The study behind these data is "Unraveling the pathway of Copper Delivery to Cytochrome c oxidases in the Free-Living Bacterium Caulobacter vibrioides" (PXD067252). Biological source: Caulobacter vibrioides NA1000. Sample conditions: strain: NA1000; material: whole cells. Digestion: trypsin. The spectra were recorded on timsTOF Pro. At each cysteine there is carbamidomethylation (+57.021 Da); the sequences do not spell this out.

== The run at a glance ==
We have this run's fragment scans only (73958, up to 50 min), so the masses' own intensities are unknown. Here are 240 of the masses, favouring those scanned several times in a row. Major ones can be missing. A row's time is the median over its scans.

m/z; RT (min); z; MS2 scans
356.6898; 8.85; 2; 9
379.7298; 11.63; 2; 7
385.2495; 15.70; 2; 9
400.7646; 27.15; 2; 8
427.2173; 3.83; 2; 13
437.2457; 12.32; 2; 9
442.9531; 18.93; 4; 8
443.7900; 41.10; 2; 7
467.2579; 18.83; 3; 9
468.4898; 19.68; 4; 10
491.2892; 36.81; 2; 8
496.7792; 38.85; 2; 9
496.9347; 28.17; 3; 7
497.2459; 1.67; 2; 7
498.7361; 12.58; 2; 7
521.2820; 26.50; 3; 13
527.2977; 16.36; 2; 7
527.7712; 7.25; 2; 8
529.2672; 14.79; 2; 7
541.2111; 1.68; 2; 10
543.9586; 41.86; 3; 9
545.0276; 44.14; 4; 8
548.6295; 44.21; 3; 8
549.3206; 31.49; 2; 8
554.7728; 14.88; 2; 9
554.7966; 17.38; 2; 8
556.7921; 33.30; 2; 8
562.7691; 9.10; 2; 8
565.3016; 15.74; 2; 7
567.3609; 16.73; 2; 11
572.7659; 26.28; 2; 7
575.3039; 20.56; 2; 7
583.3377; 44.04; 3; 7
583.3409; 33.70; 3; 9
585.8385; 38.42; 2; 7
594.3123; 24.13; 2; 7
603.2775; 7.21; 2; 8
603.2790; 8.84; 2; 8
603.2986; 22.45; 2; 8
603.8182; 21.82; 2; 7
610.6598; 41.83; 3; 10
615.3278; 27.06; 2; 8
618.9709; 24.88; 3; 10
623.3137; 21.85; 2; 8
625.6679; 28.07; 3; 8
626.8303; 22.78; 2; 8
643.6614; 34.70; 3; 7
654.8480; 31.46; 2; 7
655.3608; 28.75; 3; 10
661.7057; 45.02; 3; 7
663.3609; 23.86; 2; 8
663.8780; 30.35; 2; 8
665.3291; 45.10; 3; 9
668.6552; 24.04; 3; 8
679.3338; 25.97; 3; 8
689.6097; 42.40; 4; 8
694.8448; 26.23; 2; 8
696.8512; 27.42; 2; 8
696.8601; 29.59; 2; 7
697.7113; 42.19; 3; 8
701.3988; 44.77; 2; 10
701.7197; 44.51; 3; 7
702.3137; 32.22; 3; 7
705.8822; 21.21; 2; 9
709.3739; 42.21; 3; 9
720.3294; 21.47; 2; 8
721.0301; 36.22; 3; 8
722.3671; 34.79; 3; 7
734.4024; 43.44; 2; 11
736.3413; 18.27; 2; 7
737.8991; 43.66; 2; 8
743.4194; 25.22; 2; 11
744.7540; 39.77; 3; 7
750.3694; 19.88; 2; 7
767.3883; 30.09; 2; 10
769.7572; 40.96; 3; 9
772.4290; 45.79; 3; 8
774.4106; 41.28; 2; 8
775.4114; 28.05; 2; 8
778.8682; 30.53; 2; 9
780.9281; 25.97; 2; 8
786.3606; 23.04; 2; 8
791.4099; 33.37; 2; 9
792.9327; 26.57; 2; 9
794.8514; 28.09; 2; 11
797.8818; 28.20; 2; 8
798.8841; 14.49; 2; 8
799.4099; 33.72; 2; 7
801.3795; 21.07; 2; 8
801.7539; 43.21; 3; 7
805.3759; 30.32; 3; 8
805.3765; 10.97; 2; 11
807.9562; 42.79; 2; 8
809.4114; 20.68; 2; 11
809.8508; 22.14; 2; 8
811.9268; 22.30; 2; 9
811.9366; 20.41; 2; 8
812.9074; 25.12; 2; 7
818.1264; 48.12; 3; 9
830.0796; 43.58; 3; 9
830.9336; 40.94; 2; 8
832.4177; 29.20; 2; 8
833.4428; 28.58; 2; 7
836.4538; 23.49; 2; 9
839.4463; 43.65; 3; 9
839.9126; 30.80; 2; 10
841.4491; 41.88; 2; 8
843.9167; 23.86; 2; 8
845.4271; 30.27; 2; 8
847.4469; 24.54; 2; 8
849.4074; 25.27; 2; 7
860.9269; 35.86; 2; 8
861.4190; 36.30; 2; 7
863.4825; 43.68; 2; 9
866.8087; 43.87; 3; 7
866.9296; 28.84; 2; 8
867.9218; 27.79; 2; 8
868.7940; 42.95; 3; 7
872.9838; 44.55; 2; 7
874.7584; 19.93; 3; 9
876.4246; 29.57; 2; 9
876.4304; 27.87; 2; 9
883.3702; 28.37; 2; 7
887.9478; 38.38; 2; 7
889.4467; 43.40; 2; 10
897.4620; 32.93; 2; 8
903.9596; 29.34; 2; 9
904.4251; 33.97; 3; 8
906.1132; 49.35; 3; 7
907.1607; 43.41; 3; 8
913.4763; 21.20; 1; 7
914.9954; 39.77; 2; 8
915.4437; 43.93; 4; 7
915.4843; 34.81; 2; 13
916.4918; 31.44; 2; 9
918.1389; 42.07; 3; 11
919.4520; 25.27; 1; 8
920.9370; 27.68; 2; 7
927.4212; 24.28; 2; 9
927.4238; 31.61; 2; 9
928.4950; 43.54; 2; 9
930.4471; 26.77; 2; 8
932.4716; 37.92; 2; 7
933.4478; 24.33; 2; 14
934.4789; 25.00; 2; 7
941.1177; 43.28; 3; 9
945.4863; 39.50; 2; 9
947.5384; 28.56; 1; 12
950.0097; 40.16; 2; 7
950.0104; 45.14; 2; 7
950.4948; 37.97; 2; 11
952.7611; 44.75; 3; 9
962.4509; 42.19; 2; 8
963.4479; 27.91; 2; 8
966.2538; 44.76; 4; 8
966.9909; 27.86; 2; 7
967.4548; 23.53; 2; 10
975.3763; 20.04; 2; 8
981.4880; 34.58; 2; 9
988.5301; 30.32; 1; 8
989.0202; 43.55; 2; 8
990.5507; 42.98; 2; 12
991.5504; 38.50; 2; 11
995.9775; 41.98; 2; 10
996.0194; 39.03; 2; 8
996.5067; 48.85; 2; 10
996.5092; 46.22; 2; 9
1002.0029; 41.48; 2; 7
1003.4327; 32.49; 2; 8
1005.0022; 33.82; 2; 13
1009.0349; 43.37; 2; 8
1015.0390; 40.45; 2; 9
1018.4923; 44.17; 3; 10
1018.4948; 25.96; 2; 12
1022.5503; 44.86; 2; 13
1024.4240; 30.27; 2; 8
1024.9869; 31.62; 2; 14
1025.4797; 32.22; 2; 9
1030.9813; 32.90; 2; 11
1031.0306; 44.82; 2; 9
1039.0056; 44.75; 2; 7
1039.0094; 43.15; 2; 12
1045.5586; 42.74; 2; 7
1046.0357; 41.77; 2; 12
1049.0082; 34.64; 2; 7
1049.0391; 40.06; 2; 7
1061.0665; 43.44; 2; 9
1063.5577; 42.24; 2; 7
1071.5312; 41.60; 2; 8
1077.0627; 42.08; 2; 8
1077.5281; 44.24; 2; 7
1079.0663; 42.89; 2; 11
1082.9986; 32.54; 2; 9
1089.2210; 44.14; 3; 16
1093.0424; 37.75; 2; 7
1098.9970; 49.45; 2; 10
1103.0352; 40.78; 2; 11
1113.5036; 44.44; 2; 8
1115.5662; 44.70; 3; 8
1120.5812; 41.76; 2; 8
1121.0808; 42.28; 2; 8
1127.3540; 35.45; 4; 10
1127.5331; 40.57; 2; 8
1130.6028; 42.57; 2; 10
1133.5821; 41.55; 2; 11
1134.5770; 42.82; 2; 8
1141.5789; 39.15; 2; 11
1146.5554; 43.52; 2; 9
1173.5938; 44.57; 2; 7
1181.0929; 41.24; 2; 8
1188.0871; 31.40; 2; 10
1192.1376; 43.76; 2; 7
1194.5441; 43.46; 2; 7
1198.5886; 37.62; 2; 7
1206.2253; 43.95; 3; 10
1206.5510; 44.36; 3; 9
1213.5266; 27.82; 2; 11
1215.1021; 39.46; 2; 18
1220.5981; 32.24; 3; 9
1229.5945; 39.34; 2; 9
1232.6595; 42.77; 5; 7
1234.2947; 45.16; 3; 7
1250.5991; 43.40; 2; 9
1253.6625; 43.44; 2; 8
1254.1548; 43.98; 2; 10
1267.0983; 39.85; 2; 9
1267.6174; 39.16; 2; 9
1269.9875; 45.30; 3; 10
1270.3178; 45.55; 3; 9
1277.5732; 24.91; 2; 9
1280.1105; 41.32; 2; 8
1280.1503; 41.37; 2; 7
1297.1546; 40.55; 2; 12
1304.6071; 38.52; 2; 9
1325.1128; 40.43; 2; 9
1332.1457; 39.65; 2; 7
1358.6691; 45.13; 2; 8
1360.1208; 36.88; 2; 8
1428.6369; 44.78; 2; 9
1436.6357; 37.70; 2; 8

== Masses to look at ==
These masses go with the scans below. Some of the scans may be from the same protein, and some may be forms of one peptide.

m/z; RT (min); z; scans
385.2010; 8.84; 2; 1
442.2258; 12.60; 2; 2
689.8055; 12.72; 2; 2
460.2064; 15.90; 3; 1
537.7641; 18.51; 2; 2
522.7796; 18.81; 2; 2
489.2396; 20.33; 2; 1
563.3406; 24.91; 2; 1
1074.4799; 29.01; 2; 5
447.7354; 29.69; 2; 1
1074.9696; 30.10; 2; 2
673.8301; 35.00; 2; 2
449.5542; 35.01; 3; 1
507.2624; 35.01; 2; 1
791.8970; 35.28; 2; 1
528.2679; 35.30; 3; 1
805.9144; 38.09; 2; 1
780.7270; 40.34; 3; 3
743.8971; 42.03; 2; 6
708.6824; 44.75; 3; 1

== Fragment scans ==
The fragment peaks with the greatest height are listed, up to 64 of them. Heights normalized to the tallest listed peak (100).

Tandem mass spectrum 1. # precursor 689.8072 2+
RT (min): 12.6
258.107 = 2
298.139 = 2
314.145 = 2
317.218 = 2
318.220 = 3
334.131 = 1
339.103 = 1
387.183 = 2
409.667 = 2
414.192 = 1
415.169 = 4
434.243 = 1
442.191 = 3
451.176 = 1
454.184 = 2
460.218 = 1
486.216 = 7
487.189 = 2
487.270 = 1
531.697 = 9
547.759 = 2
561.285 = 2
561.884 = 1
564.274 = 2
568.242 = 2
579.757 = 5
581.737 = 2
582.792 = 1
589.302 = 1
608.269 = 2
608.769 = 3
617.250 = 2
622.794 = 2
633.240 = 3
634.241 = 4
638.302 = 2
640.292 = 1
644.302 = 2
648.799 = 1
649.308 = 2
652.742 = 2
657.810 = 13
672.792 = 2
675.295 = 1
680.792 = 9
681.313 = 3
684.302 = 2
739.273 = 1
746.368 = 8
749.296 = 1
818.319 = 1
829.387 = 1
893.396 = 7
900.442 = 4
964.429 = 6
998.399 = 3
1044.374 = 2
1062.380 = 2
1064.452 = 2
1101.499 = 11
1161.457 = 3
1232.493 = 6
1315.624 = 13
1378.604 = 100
Putative peptide: YGGHAM[Oxidation]GQEDVAK - near certain, 99%
Protein: Acetylglutamate kinase (argB, B8GYF5)
Identified fragments:
y3: 317.218
y5: 561.285
y7: 746.368
y8: 893.396
y9: 964.429
y10: 1101.499
y11^2+: 579.757
y12^2+: 608.269
b4: 415.169
b6: 633.240
b8: 818.319
b8^2+: 409.667
b10: 1062.380
b10^2+: 531.697
b11: 1161.457
b12: 1232.493
y11-CH4SO^2+: 547.759
b10-H2O: 1044.374
prec-H2O^2+: 680.792
prec: 1378.604

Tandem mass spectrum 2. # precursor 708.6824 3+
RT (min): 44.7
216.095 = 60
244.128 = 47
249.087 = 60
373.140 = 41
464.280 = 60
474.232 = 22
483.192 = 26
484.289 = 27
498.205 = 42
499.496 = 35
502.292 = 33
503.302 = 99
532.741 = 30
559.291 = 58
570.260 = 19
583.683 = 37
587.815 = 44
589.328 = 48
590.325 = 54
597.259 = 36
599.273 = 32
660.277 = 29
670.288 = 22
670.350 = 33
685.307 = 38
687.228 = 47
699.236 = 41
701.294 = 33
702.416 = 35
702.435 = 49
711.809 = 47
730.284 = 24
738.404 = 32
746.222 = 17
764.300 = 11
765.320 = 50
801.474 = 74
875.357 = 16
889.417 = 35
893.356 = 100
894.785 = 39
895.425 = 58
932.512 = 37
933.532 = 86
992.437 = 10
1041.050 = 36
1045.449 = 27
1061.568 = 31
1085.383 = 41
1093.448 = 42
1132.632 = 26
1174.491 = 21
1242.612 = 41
Putative peptide: VTDEATM[Oxidation]EVAEMVLSGAINK - very likely, 90%
Protein: Acetylglutamate kinase (argB, B8GYF5)
Identified fragments:
y5: 502.292
y6: 589.328
y7: 702.416
y8: 801.474
y9: 932.512
y10: 1061.568
b7: 764.300
b8: 893.356
b9: 992.437
y2-NH3: 244.128
b6-H2O: 599.273
b8-H2O: 875.357
b10-H2O: 1045.449
b11-H2O: 1174.491
internal SGA: 216.095

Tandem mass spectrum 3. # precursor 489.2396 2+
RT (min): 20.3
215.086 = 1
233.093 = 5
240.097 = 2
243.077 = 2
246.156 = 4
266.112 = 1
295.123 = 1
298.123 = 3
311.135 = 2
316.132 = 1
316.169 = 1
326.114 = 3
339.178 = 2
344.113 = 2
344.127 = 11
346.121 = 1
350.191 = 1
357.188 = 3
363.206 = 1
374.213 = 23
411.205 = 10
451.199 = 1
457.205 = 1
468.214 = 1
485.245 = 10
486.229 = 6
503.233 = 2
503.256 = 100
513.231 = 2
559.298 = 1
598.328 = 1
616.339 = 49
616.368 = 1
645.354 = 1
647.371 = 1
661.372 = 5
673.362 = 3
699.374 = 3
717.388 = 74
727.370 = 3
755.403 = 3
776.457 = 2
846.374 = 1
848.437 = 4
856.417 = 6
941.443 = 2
Putative peptide: EMTIEQAR - near certain, 99%
Protein: Acetylglutamate kinase (argB, B8GYF5)
Identified fragments:
y2: 246.156
y3: 374.213
y4: 503.256
y5: 616.339
y6: 717.388
y7: 848.437
y3-NH3: 357.188
y4-H2O: 485.245
y4-NH3: 486.229
y5-H2O: 598.328
y6-H2O: 699.374
y6-H2O^2+: 350.191
b2-H2O: 243.077
b3-H2O: 344.127
b4-H2O: 457.205
a2: 233.093

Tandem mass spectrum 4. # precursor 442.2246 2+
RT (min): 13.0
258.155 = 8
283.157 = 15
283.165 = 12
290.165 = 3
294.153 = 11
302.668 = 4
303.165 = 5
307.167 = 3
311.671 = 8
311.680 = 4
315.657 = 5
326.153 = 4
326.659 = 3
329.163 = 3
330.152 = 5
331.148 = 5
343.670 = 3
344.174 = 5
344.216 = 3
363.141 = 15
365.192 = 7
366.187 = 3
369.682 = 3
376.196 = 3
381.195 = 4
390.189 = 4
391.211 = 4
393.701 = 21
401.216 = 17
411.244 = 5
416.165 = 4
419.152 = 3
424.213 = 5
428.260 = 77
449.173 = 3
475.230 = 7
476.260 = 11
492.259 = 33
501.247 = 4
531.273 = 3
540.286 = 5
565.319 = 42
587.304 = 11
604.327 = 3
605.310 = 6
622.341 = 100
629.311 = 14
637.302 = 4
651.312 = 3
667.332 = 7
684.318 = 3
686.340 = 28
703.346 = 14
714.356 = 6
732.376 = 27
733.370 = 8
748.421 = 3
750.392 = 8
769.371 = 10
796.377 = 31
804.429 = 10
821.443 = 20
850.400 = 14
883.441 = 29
Putative peptide: no reliable match

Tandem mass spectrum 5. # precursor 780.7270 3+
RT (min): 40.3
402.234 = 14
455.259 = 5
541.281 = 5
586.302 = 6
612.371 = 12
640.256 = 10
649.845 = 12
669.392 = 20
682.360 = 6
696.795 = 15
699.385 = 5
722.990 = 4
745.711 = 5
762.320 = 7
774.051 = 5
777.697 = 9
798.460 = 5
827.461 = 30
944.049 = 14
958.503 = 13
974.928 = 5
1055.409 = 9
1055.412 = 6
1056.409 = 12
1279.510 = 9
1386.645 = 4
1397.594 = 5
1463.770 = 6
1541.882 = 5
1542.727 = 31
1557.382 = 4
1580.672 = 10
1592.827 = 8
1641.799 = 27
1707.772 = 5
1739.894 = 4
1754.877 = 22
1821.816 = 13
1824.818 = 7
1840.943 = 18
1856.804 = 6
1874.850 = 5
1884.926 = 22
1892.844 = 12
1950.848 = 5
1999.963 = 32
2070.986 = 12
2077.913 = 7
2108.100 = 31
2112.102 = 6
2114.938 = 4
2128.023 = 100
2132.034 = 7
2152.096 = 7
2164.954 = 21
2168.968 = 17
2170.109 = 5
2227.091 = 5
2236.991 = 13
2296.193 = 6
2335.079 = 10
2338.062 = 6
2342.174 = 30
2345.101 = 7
Putative peptide: LVGANMIVGVDINPDREEWGR - very likely, 90%
Protein: S-(hydroxymethyl)glutathione dehydrogenase (CCNA_02601, A0A0H3CCJ0)
Identified fragments:
y11: 1386.645
y13: 1542.727
y14: 1641.799
y15: 1754.877
y17: 1999.963
y18: 2070.986
y19: 2128.023
y20: 2227.091
b5: 455.259
b6: 586.302
b7: 699.385
b8: 798.460
b7-NH3: 682.360

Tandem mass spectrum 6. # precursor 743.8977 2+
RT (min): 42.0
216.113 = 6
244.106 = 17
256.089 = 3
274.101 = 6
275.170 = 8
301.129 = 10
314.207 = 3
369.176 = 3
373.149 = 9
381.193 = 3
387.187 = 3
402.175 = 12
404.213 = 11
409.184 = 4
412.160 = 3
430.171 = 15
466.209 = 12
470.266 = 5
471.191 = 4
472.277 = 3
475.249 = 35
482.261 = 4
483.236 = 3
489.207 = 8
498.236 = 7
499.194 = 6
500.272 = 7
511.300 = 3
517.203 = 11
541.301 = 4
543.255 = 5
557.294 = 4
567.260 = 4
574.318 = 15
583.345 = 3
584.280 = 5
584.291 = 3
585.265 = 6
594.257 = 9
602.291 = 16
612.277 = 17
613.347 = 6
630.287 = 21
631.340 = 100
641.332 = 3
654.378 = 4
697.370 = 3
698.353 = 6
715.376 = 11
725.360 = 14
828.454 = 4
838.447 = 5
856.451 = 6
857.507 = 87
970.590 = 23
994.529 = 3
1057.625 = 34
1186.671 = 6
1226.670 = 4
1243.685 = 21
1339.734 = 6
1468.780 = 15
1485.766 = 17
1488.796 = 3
Putative peptide: GWGESIIIGVAEAGK - near certain, 99%
Protein: S-(hydroxymethyl)glutathione dehydrogenase (CCNA_02601, A0A0H3CCJ0)
Identified fragments:
y3: 275.170
y4: 404.213
y5: 475.249
y6: 574.318
y7: 631.340
y9: 857.507
y10: 970.590
y11: 1057.625
y12: 1186.671
y13: 1243.685
b2: 244.106
b3: 301.129
b4: 430.171
b5: 517.203
b6: 630.287
b8: 856.451
y4-NH3: 387.187
y6-NH3: 557.294
y13-NH3: 1226.670
y13-H2O^2+: 613.347
b4-H2O: 412.160
b5-H2O: 499.194
b6-H2O: 612.277
b7-H2O: 725.360
b8-H2O: 838.447
b10-H2O: 994.529
a2: 216.113
a4: 402.175
a5: 489.207
a6: 602.291
a8: 828.454
internal GES: 274.101
internal SII: 314.207
internal WGE: 373.149

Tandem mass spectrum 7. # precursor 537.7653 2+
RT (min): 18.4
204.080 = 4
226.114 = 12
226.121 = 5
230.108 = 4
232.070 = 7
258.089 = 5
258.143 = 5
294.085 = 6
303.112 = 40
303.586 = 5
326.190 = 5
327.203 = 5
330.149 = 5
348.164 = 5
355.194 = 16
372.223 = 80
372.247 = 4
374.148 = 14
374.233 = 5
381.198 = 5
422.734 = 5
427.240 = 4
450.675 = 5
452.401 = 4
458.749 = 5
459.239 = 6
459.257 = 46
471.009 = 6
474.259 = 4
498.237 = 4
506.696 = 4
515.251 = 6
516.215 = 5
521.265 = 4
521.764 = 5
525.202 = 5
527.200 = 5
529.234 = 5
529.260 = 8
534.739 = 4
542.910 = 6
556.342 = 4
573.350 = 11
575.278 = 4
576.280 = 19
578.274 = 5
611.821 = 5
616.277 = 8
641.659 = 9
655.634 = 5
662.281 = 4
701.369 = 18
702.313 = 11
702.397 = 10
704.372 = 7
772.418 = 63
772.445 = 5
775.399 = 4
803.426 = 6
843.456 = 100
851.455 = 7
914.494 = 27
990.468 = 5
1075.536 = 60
Putative peptide: CAAAELSPQK - near certain, 99%
Protein: D-xylose 1-dehydrogenase (CCNA_00092, A0A0H3C5X9)
Identified fragments:
y3: 372.223
y4: 459.257
y7: 772.418
y8: 843.456
y9: 914.494
b3: 303.112
b4: 374.148
b6: 616.277
y2-NH3: 258.143
y3-NH3: 355.194
a2: 204.080

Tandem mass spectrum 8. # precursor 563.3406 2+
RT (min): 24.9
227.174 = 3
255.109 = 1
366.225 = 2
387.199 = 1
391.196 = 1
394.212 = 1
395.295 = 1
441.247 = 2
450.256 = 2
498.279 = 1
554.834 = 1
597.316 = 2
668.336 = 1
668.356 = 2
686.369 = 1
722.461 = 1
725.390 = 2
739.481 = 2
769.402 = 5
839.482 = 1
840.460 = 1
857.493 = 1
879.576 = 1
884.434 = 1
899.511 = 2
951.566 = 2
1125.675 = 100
Putative peptide: LILTAARPDR - very likely, 90%
Protein: Peptidase, C13 family (CCNA_02189, A0A0H3C9S0)
Identified fragments:
y3: 387.199
y8: 899.511
y8^2+: 450.256
b2: 227.174
b7: 739.481
b9: 951.566
y5-NH3: 597.316
y6-NH3: 668.356
y7-NH3: 769.402
y8-H2O^2+: 441.247
y9-NH3^2+: 498.279
b7-NH3: 722.461
prec-NH3^2+: 554.834
prec: 1125.675

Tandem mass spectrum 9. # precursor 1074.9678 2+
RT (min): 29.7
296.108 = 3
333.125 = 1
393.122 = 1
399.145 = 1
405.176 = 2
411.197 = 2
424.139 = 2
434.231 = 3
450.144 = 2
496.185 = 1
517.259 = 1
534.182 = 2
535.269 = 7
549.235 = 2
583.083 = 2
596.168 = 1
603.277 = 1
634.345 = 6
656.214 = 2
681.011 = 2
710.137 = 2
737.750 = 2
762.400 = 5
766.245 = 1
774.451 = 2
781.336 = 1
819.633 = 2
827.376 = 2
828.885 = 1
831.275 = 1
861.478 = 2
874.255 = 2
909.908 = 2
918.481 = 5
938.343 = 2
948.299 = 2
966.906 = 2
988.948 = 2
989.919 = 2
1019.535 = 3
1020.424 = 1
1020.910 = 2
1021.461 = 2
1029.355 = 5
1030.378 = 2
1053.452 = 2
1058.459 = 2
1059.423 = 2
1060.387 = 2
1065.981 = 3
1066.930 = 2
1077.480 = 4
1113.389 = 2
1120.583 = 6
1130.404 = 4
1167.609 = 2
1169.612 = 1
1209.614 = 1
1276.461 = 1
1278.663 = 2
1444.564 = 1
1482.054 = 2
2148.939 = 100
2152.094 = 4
Putative peptide: TACYCGCGVTTGVGAVTN[Deamidated]TAK - very likely, 95%
Protein: S-(hydroxymethyl)glutathione dehydrogenase (CCNA_02601, A0A0H3CCJ0)
Identified fragments:
y4: 434.231
y5: 535.269
y6: 634.345
y8: 762.400
y9: 861.478
y10: 918.481
y11: 1019.535
y12: 1120.583
y17^2+: 827.376
y19^2+: 988.948
b3: 333.125
b4: 496.185
b5: 656.214
b9: 1029.355
b10: 1130.404
b14: 1444.564
y5-H2O: 517.259
prec-H2O^2+: 1065.981
prec: 2148.939

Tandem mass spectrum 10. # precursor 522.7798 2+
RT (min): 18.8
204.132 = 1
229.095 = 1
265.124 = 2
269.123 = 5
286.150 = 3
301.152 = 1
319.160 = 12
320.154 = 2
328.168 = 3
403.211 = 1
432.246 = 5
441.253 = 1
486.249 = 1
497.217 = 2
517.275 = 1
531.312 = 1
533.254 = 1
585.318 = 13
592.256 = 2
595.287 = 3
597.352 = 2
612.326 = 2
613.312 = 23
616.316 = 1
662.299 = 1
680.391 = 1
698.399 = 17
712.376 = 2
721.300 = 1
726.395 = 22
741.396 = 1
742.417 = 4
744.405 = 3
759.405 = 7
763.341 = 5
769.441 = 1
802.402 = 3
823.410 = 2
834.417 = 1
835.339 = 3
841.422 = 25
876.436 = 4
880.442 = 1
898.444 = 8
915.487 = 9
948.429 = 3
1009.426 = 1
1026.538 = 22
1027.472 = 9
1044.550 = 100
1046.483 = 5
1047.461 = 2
Putative peptide: no reliable match

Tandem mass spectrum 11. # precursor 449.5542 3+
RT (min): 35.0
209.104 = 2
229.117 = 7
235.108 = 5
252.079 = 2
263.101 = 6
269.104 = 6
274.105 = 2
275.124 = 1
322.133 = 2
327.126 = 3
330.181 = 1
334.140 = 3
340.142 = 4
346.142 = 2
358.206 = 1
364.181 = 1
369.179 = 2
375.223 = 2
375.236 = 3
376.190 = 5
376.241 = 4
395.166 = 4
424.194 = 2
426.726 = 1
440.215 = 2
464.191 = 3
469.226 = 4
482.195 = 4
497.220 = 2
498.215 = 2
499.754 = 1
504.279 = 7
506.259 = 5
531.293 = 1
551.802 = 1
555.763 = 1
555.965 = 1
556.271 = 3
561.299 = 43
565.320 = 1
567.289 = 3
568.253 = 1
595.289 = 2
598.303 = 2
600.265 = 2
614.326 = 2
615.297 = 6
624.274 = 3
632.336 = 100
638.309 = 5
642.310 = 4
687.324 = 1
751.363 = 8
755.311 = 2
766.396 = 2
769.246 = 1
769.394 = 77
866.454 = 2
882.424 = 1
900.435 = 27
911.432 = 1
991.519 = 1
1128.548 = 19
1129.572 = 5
Putative peptide: AFDLMHAGESIR - near certain, 99%
Protein: S-(hydroxymethyl)glutathione dehydrogenase (CCNA_02601, A0A0H3CCJ0)
Identified fragments:
y3: 375.236
y4: 504.279
y5: 561.299
y6: 632.336
y7: 769.394
y8: 900.435
y10: 1128.548
y11^2+: 638.309
b3: 334.140
y3-NH3: 358.206
y6-H2O: 614.326
y8-H2O: 882.424
internal HA: 209.104
internal DL: 229.117
internal FD-CO: 235.108
internal FD: 263.101
internal MH: 269.104
internal GES: 274.105
internal MHA: 340.142
internal HAGE: 395.166
internal DLMH: 497.220

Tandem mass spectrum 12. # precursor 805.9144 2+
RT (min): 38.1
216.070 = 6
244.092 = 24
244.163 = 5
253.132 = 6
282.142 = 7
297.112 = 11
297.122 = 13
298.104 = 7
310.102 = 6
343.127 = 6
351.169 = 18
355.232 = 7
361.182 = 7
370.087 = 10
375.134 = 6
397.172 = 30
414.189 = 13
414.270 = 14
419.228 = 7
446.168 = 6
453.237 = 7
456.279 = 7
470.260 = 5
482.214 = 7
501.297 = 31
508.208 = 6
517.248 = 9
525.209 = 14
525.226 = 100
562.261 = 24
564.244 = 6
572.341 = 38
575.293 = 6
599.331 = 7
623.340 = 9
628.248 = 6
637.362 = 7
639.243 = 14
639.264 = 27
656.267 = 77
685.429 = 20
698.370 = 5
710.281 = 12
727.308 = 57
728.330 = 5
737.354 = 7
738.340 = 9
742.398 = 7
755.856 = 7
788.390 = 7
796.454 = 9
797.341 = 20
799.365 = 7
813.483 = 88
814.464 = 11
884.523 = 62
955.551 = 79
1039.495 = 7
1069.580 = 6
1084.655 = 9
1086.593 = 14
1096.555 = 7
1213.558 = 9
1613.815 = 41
Putative peptide: [Glu->pyro-Glu]-EVADQMAAQIASIGPK - likely, 75%
Protein: D-xylose 1-dehydrogenase (CCNA_00092, A0A0H3C5X9), if the peptide is right
Identified fragments:
y2: 244.163
y4: 414.270
y5: 501.297
y6: 572.341
y7: 685.429
y8: 813.483
y9: 884.523
y10: 955.551
y11: 1086.593
b3: 282.142
b4: 397.172
b5: 525.226
b6: 656.267
b7: 727.308
b10: 1039.495
y8-NH3: 796.454
y11-NH3: 1069.580
b5-NH3: 508.208
b6-NH3: 639.243
b7-NH3: 710.281
internal DQ: 244.092
internal DQM: 375.134
internal ADQM: 446.168

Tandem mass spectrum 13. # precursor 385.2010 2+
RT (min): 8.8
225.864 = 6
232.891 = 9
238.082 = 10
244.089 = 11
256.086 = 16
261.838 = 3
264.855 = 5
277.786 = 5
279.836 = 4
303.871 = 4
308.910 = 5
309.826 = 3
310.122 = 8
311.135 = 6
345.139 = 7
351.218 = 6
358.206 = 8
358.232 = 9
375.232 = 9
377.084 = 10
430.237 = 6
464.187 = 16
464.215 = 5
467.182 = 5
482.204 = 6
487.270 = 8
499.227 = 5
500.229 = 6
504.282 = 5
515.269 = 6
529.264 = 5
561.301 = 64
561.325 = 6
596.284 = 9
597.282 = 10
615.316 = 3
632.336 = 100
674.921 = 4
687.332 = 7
Compared with scan 11, this peptide measures about 577.25 Da lighter. Shared peaks include that scan's y3, y4, y5 and y6.
Putative peptide: HAGESIR - near certain, 99%
Protein: S-(hydroxymethyl)glutathione dehydrogenase (CCNA_02601, A0A0H3CCJ0)
Identified fragments:
y3: 375.232
y4: 504.282
y5: 561.301
y6: 632.336
b5: 482.204
y3-NH3: 358.206
y6-NH3: 615.316
b5-H2O: 464.187
internal AGES: 345.139

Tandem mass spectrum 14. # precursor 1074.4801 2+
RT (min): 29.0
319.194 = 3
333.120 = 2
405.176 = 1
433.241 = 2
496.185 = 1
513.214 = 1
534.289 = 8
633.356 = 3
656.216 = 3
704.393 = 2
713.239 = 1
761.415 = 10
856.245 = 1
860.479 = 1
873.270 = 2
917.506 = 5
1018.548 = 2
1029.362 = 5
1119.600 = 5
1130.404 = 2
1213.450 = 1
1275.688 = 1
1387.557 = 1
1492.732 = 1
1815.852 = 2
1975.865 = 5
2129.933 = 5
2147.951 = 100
Against scan 9, this peptide measures about 0.98 Da lighter. The peaks in common include that scan's b3, b4, b5, b9 and b10. Moved by the same mass: scan 9's y5 to 534.289, y6 to 633.356, y8 to 761.415, y10 to 917.506, y11 to 1018.548.
Putative peptide: TACYCGCGVTTGVGAVTNTAK - near certain, 99%
Protein: S-(hydroxymethyl)glutathione dehydrogenase (CCNA_02601, A0A0H3CCJ0)
Identified fragments:
y3: 319.194
y4: 433.241
y5: 534.289
y6: 633.356
y7: 704.393
y8: 761.415
y9: 860.479
y10: 917.506
y11: 1018.548
y12: 1119.600
y14: 1275.688
y16: 1492.732
y18: 1815.852
y19: 1975.865
b3: 333.120
b4: 496.185
b5: 656.216
b6: 713.239
b7: 873.270
b9: 1029.362
b10: 1130.404
b13: 1387.557
b11-H2O: 1213.450
prec: 2147.951

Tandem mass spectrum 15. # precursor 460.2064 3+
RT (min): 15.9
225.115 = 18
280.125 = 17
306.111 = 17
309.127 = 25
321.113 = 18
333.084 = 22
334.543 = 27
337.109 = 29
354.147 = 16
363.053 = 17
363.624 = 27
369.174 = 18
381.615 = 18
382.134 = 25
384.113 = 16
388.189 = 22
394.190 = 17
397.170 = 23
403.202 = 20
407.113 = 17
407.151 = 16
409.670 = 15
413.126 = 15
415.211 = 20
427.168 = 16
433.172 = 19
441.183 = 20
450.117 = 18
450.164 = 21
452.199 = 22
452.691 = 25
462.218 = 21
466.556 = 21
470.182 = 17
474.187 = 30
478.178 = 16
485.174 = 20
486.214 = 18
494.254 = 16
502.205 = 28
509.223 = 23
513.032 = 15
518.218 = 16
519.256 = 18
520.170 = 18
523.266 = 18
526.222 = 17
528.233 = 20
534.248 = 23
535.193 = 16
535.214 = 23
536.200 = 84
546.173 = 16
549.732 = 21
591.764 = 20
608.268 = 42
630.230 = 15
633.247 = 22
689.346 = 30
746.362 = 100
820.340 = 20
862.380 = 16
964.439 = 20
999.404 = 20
The same neutral mass as scan 1, at another charge, but 3 min later. Recurring here: that scan's b6, b8^2+, y7, y9 and y12^2+.
Putative peptide: YGGHAM[Oxidation]GQEDVAK - near certain, 99%
Protein: Acetylglutamate kinase (argB, B8GYF5)
Identified fragments:
y6: 689.346
y7: 746.362
y9: 964.439
y12^2+: 608.268
b5: 486.214
b6: 633.247
b8^2+: 409.670
b9^2+: 474.187
y4-NH3: 415.211

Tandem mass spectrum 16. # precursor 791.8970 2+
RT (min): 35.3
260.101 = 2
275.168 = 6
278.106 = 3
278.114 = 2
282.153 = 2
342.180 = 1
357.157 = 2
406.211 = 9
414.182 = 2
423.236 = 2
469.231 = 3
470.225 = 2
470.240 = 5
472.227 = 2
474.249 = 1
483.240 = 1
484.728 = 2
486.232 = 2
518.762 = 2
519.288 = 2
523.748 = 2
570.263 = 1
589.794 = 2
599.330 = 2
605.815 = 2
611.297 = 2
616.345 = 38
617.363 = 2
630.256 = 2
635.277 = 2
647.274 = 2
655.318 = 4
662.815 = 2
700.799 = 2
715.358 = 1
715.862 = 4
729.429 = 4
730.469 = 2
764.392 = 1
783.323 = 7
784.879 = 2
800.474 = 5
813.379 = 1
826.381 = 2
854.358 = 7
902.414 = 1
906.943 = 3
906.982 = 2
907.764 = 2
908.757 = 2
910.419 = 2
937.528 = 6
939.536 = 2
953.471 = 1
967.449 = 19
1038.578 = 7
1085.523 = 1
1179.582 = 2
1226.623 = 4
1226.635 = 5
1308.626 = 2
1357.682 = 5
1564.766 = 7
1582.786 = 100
Putative peptide: GPAMGMTHALPLMQK - near certain, 99%
Protein: D-xylose 1-dehydrogenase (CCNA_00092, A0A0H3C5X9)
Identified fragments:
y2: 275.168
y3: 406.211
y4: 519.288
y5: 616.345
y6: 729.429
y7: 800.474
y8: 937.528
y9: 1038.578
y11: 1226.635
y12: 1357.682
b4: 357.157
b5: 414.182
b8: 783.323
b9: 854.358
b10: 967.449
b13: 1308.626
y5-NH3: 599.330
b11-H2O^2+: 523.748
prec: 1582.786
internal THAL: 423.236
internal PLMQ: 470.240

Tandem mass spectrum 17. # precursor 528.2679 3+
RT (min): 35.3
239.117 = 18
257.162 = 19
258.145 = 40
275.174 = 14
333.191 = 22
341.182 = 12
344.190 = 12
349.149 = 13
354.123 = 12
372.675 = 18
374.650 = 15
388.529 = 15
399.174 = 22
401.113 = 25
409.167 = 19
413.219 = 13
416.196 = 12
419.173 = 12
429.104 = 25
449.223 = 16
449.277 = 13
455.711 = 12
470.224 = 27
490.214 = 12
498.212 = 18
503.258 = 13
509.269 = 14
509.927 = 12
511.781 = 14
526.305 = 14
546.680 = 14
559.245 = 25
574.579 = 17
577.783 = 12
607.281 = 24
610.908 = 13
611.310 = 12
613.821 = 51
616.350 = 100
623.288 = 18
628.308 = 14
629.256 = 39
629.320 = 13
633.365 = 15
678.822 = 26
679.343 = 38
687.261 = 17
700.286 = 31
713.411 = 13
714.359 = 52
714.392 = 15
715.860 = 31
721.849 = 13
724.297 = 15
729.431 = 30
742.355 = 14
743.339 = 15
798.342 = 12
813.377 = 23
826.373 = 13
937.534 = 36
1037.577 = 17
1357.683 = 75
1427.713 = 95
The same neutral mass as scan 16, in a different charge state and at about the same time. The peaks in common include scan 16's y2, y5, y6, y8 and y12.
Putative peptide: GPAMGMTHALPLMQK - very likely, 90%
Protein: D-xylose 1-dehydrogenase (CCNA_00092, A0A0H3C5X9)
Identified fragments:
y2: 275.174
y5: 616.350
y6: 729.431
y8: 937.534
y11^2+: 613.821
y12: 1357.683
y12^2+: 679.343
y2-H2O: 257.162
y2-NH3: 258.145

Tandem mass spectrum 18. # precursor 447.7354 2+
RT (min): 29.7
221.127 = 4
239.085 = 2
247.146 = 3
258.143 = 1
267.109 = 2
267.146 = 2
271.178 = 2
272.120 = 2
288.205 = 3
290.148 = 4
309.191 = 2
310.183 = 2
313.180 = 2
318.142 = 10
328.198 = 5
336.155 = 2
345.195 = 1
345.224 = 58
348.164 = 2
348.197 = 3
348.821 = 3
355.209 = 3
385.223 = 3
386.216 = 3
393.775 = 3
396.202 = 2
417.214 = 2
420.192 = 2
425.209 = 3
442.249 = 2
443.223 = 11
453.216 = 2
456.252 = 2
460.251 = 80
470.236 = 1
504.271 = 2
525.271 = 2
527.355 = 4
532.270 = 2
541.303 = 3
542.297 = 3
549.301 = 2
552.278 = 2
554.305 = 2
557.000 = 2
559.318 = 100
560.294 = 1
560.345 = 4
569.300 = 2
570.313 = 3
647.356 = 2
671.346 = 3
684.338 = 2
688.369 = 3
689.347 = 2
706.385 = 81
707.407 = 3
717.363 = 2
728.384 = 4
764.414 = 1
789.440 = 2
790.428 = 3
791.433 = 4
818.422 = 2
Putative peptide: STFVDGLR - near certain, 99%
Protein: Acetylglutamate kinase (argB, B8GYF5)
Identified fragments:
y2: 288.205
y3: 345.224
y4: 460.251
y5: 559.318
y6: 706.385
b3: 336.155
y2-NH3: 271.178
y3-NH3: 328.198
y4-NH3: 443.223
y5-H2O: 541.303
y5-NH3: 542.297
b3-H2O: 318.142
b4-H2O: 417.214

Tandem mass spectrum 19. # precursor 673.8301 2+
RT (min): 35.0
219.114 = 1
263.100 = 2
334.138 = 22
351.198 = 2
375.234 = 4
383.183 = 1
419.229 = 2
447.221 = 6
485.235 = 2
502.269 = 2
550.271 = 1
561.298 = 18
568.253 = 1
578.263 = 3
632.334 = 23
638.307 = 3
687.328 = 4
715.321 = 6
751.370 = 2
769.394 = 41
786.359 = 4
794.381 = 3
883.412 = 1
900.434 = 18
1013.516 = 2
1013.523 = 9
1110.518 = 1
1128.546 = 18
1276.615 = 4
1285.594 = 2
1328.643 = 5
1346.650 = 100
The same neutral mass as scan 11, at another charge and at about the same time. Recurring here: that scan's b3, y3, y5, y6, y7, y8, y10 and y11^2+.
Putative peptide: AFDLMHAGESIR - near certain, 99%
Protein: S-(hydroxymethyl)glutathione dehydrogenase (CCNA_02601, A0A0H3CCJ0)
Identified fragments:
y3: 375.234
y5: 561.298
y6: 632.334
y7: 769.394
y8: 900.434
y9: 1013.523
y10: 1128.546
y11^2+: 638.307
b2: 219.114
b3: 334.138
b4: 447.221
b5: 578.263
b6: 715.321
b7: 786.359
y8-NH3: 883.412
a4: 419.229
a5: 550.271
a6: 687.328
prec: 1346.650
internal FD: 263.100

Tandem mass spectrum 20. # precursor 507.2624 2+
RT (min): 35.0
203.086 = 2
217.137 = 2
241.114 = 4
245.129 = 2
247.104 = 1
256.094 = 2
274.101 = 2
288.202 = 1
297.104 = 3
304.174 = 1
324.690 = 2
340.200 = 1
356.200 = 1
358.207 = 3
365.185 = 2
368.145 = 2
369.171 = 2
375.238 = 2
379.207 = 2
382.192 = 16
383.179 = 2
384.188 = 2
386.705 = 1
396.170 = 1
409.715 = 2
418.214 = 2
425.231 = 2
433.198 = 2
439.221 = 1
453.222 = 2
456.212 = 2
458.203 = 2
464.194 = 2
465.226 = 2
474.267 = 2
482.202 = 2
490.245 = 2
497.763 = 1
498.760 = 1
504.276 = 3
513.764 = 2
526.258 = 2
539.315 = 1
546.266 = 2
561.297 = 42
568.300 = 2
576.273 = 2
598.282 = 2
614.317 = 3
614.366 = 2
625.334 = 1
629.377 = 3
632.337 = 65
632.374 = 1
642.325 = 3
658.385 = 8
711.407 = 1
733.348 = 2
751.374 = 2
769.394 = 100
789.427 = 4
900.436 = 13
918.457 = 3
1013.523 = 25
Relative to scan 13, this peptide measures about 244.12 Da heavier. Shared peaks include that scan's y3, y4, y5 and y6.
Putative peptide: LMHAGESIR - near certain, 99%
Protein: S-(hydroxymethyl)glutathione dehydrogenase (CCNA_02601, A0A0H3CCJ0)
Identified fragments:
y2: 288.202
y3: 375.238
y4: 504.276
y5: 561.297
y6: 632.337
y7: 769.394
y8: 900.436
b2: 245.129
b3: 382.192
b4: 453.222
y3-NH3: 358.207
y6-H2O: 614.317
y7-H2O: 751.374
a2: 217.137
a4: 425.231
prec: 1013.523
internal GES-H2O: 256.094
internal GES: 274.101

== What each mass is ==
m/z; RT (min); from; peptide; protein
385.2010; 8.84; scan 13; HAGESIR; S-(hydroxymethyl)glutathione dehydrogenase (A0A0H3CCJ0)
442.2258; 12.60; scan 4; unlabelled; -
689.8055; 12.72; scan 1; YGGHAM[Oxidation]GQEDVAK; argB
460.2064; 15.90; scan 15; YGGHAM[Oxidation]GQEDVAK; argB
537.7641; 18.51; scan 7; CAAAELSPQK; D-xylose 1-dehydrogenase (A0A0H3C5X9)
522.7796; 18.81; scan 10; unlabelled; -
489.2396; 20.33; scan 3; EMTIEQAR; argB
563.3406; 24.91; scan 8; LILTAARPDR; Peptidase, C13 family (A0A0H3C9S0)
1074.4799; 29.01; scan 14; TACYCGCGVTTGVGAVTNTAK; S-(hydroxymethyl)glutathione dehydrogenase (A0A0H3CCJ0)
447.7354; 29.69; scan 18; STFVDGLR; argB
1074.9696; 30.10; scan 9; TACYCGCGVTTGVGAVTN[Deamidated]TAK; S-(hydroxymethyl)glutathione dehydrogenase (A0A0H3CCJ0)
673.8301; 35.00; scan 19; AFDLMHAGESIR; S-(hydroxymethyl)glutathione dehydrogenase (A0A0H3CCJ0)
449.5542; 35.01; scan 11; AFDLMHAGESIR; S-(hydroxymethyl)glutathione dehydrogenase (A0A0H3CCJ0)
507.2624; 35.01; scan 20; LMHAGESIR; S-(hydroxymethyl)glutathione dehydrogenase (A0A0H3CCJ0)
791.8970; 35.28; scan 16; GPAMGMTHALPLMQK; D-xylose 1-dehydrogenase (A0A0H3C5X9)
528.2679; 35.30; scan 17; GPAMGMTHALPLMQK; D-xylose 1-dehydrogenase (A0A0H3C5X9)
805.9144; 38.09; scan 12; [Glu->pyro-Glu]-EVADQMAAQIASIGPK (uncertain); D-xylose 1-dehydrogenase (A0A0H3C5X9), if the peptide is right
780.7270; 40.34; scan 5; LVGANMIVGVDINPDREEWGR; S-(hydroxymethyl)glutathione dehydrogenase (A0A0H3CCJ0)
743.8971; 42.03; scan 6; GWGESIIIGVAEAGK; S-(hydroxymethyl)glutathione dehydrogenase (A0A0H3CCJ0)
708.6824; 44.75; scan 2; VTDEATM[Oxidation]EVAEMVLSGAINK; argB

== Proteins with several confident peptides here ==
- Scans 1, 2, 3, 15 and 18: 4 peptides of Acetylglutamate kinase (argB, B8GYF5). These scans cover residues 35-47, 84-111 and 240-247 of its 304 residues.
- Scans 5, 6, 9, 11, 13, 14, 19 and 20: 6 peptides of S-(hydroxymethyl)glutathione dehydrogenase (CCNA_02601, A0A0H3CCJ0). These scans cover residues 163-183, 208-228, 280-294 and 353-364 of its 369 residues.
- Scans 7, 16 and 17: 2 peptides of D-xylose 1-dehydrogenase (CCNA_00092, A0A0H3C5X9). These scans cover residues 116-130 and 167-176 of its 296 residues. Scan 12 may belong here too.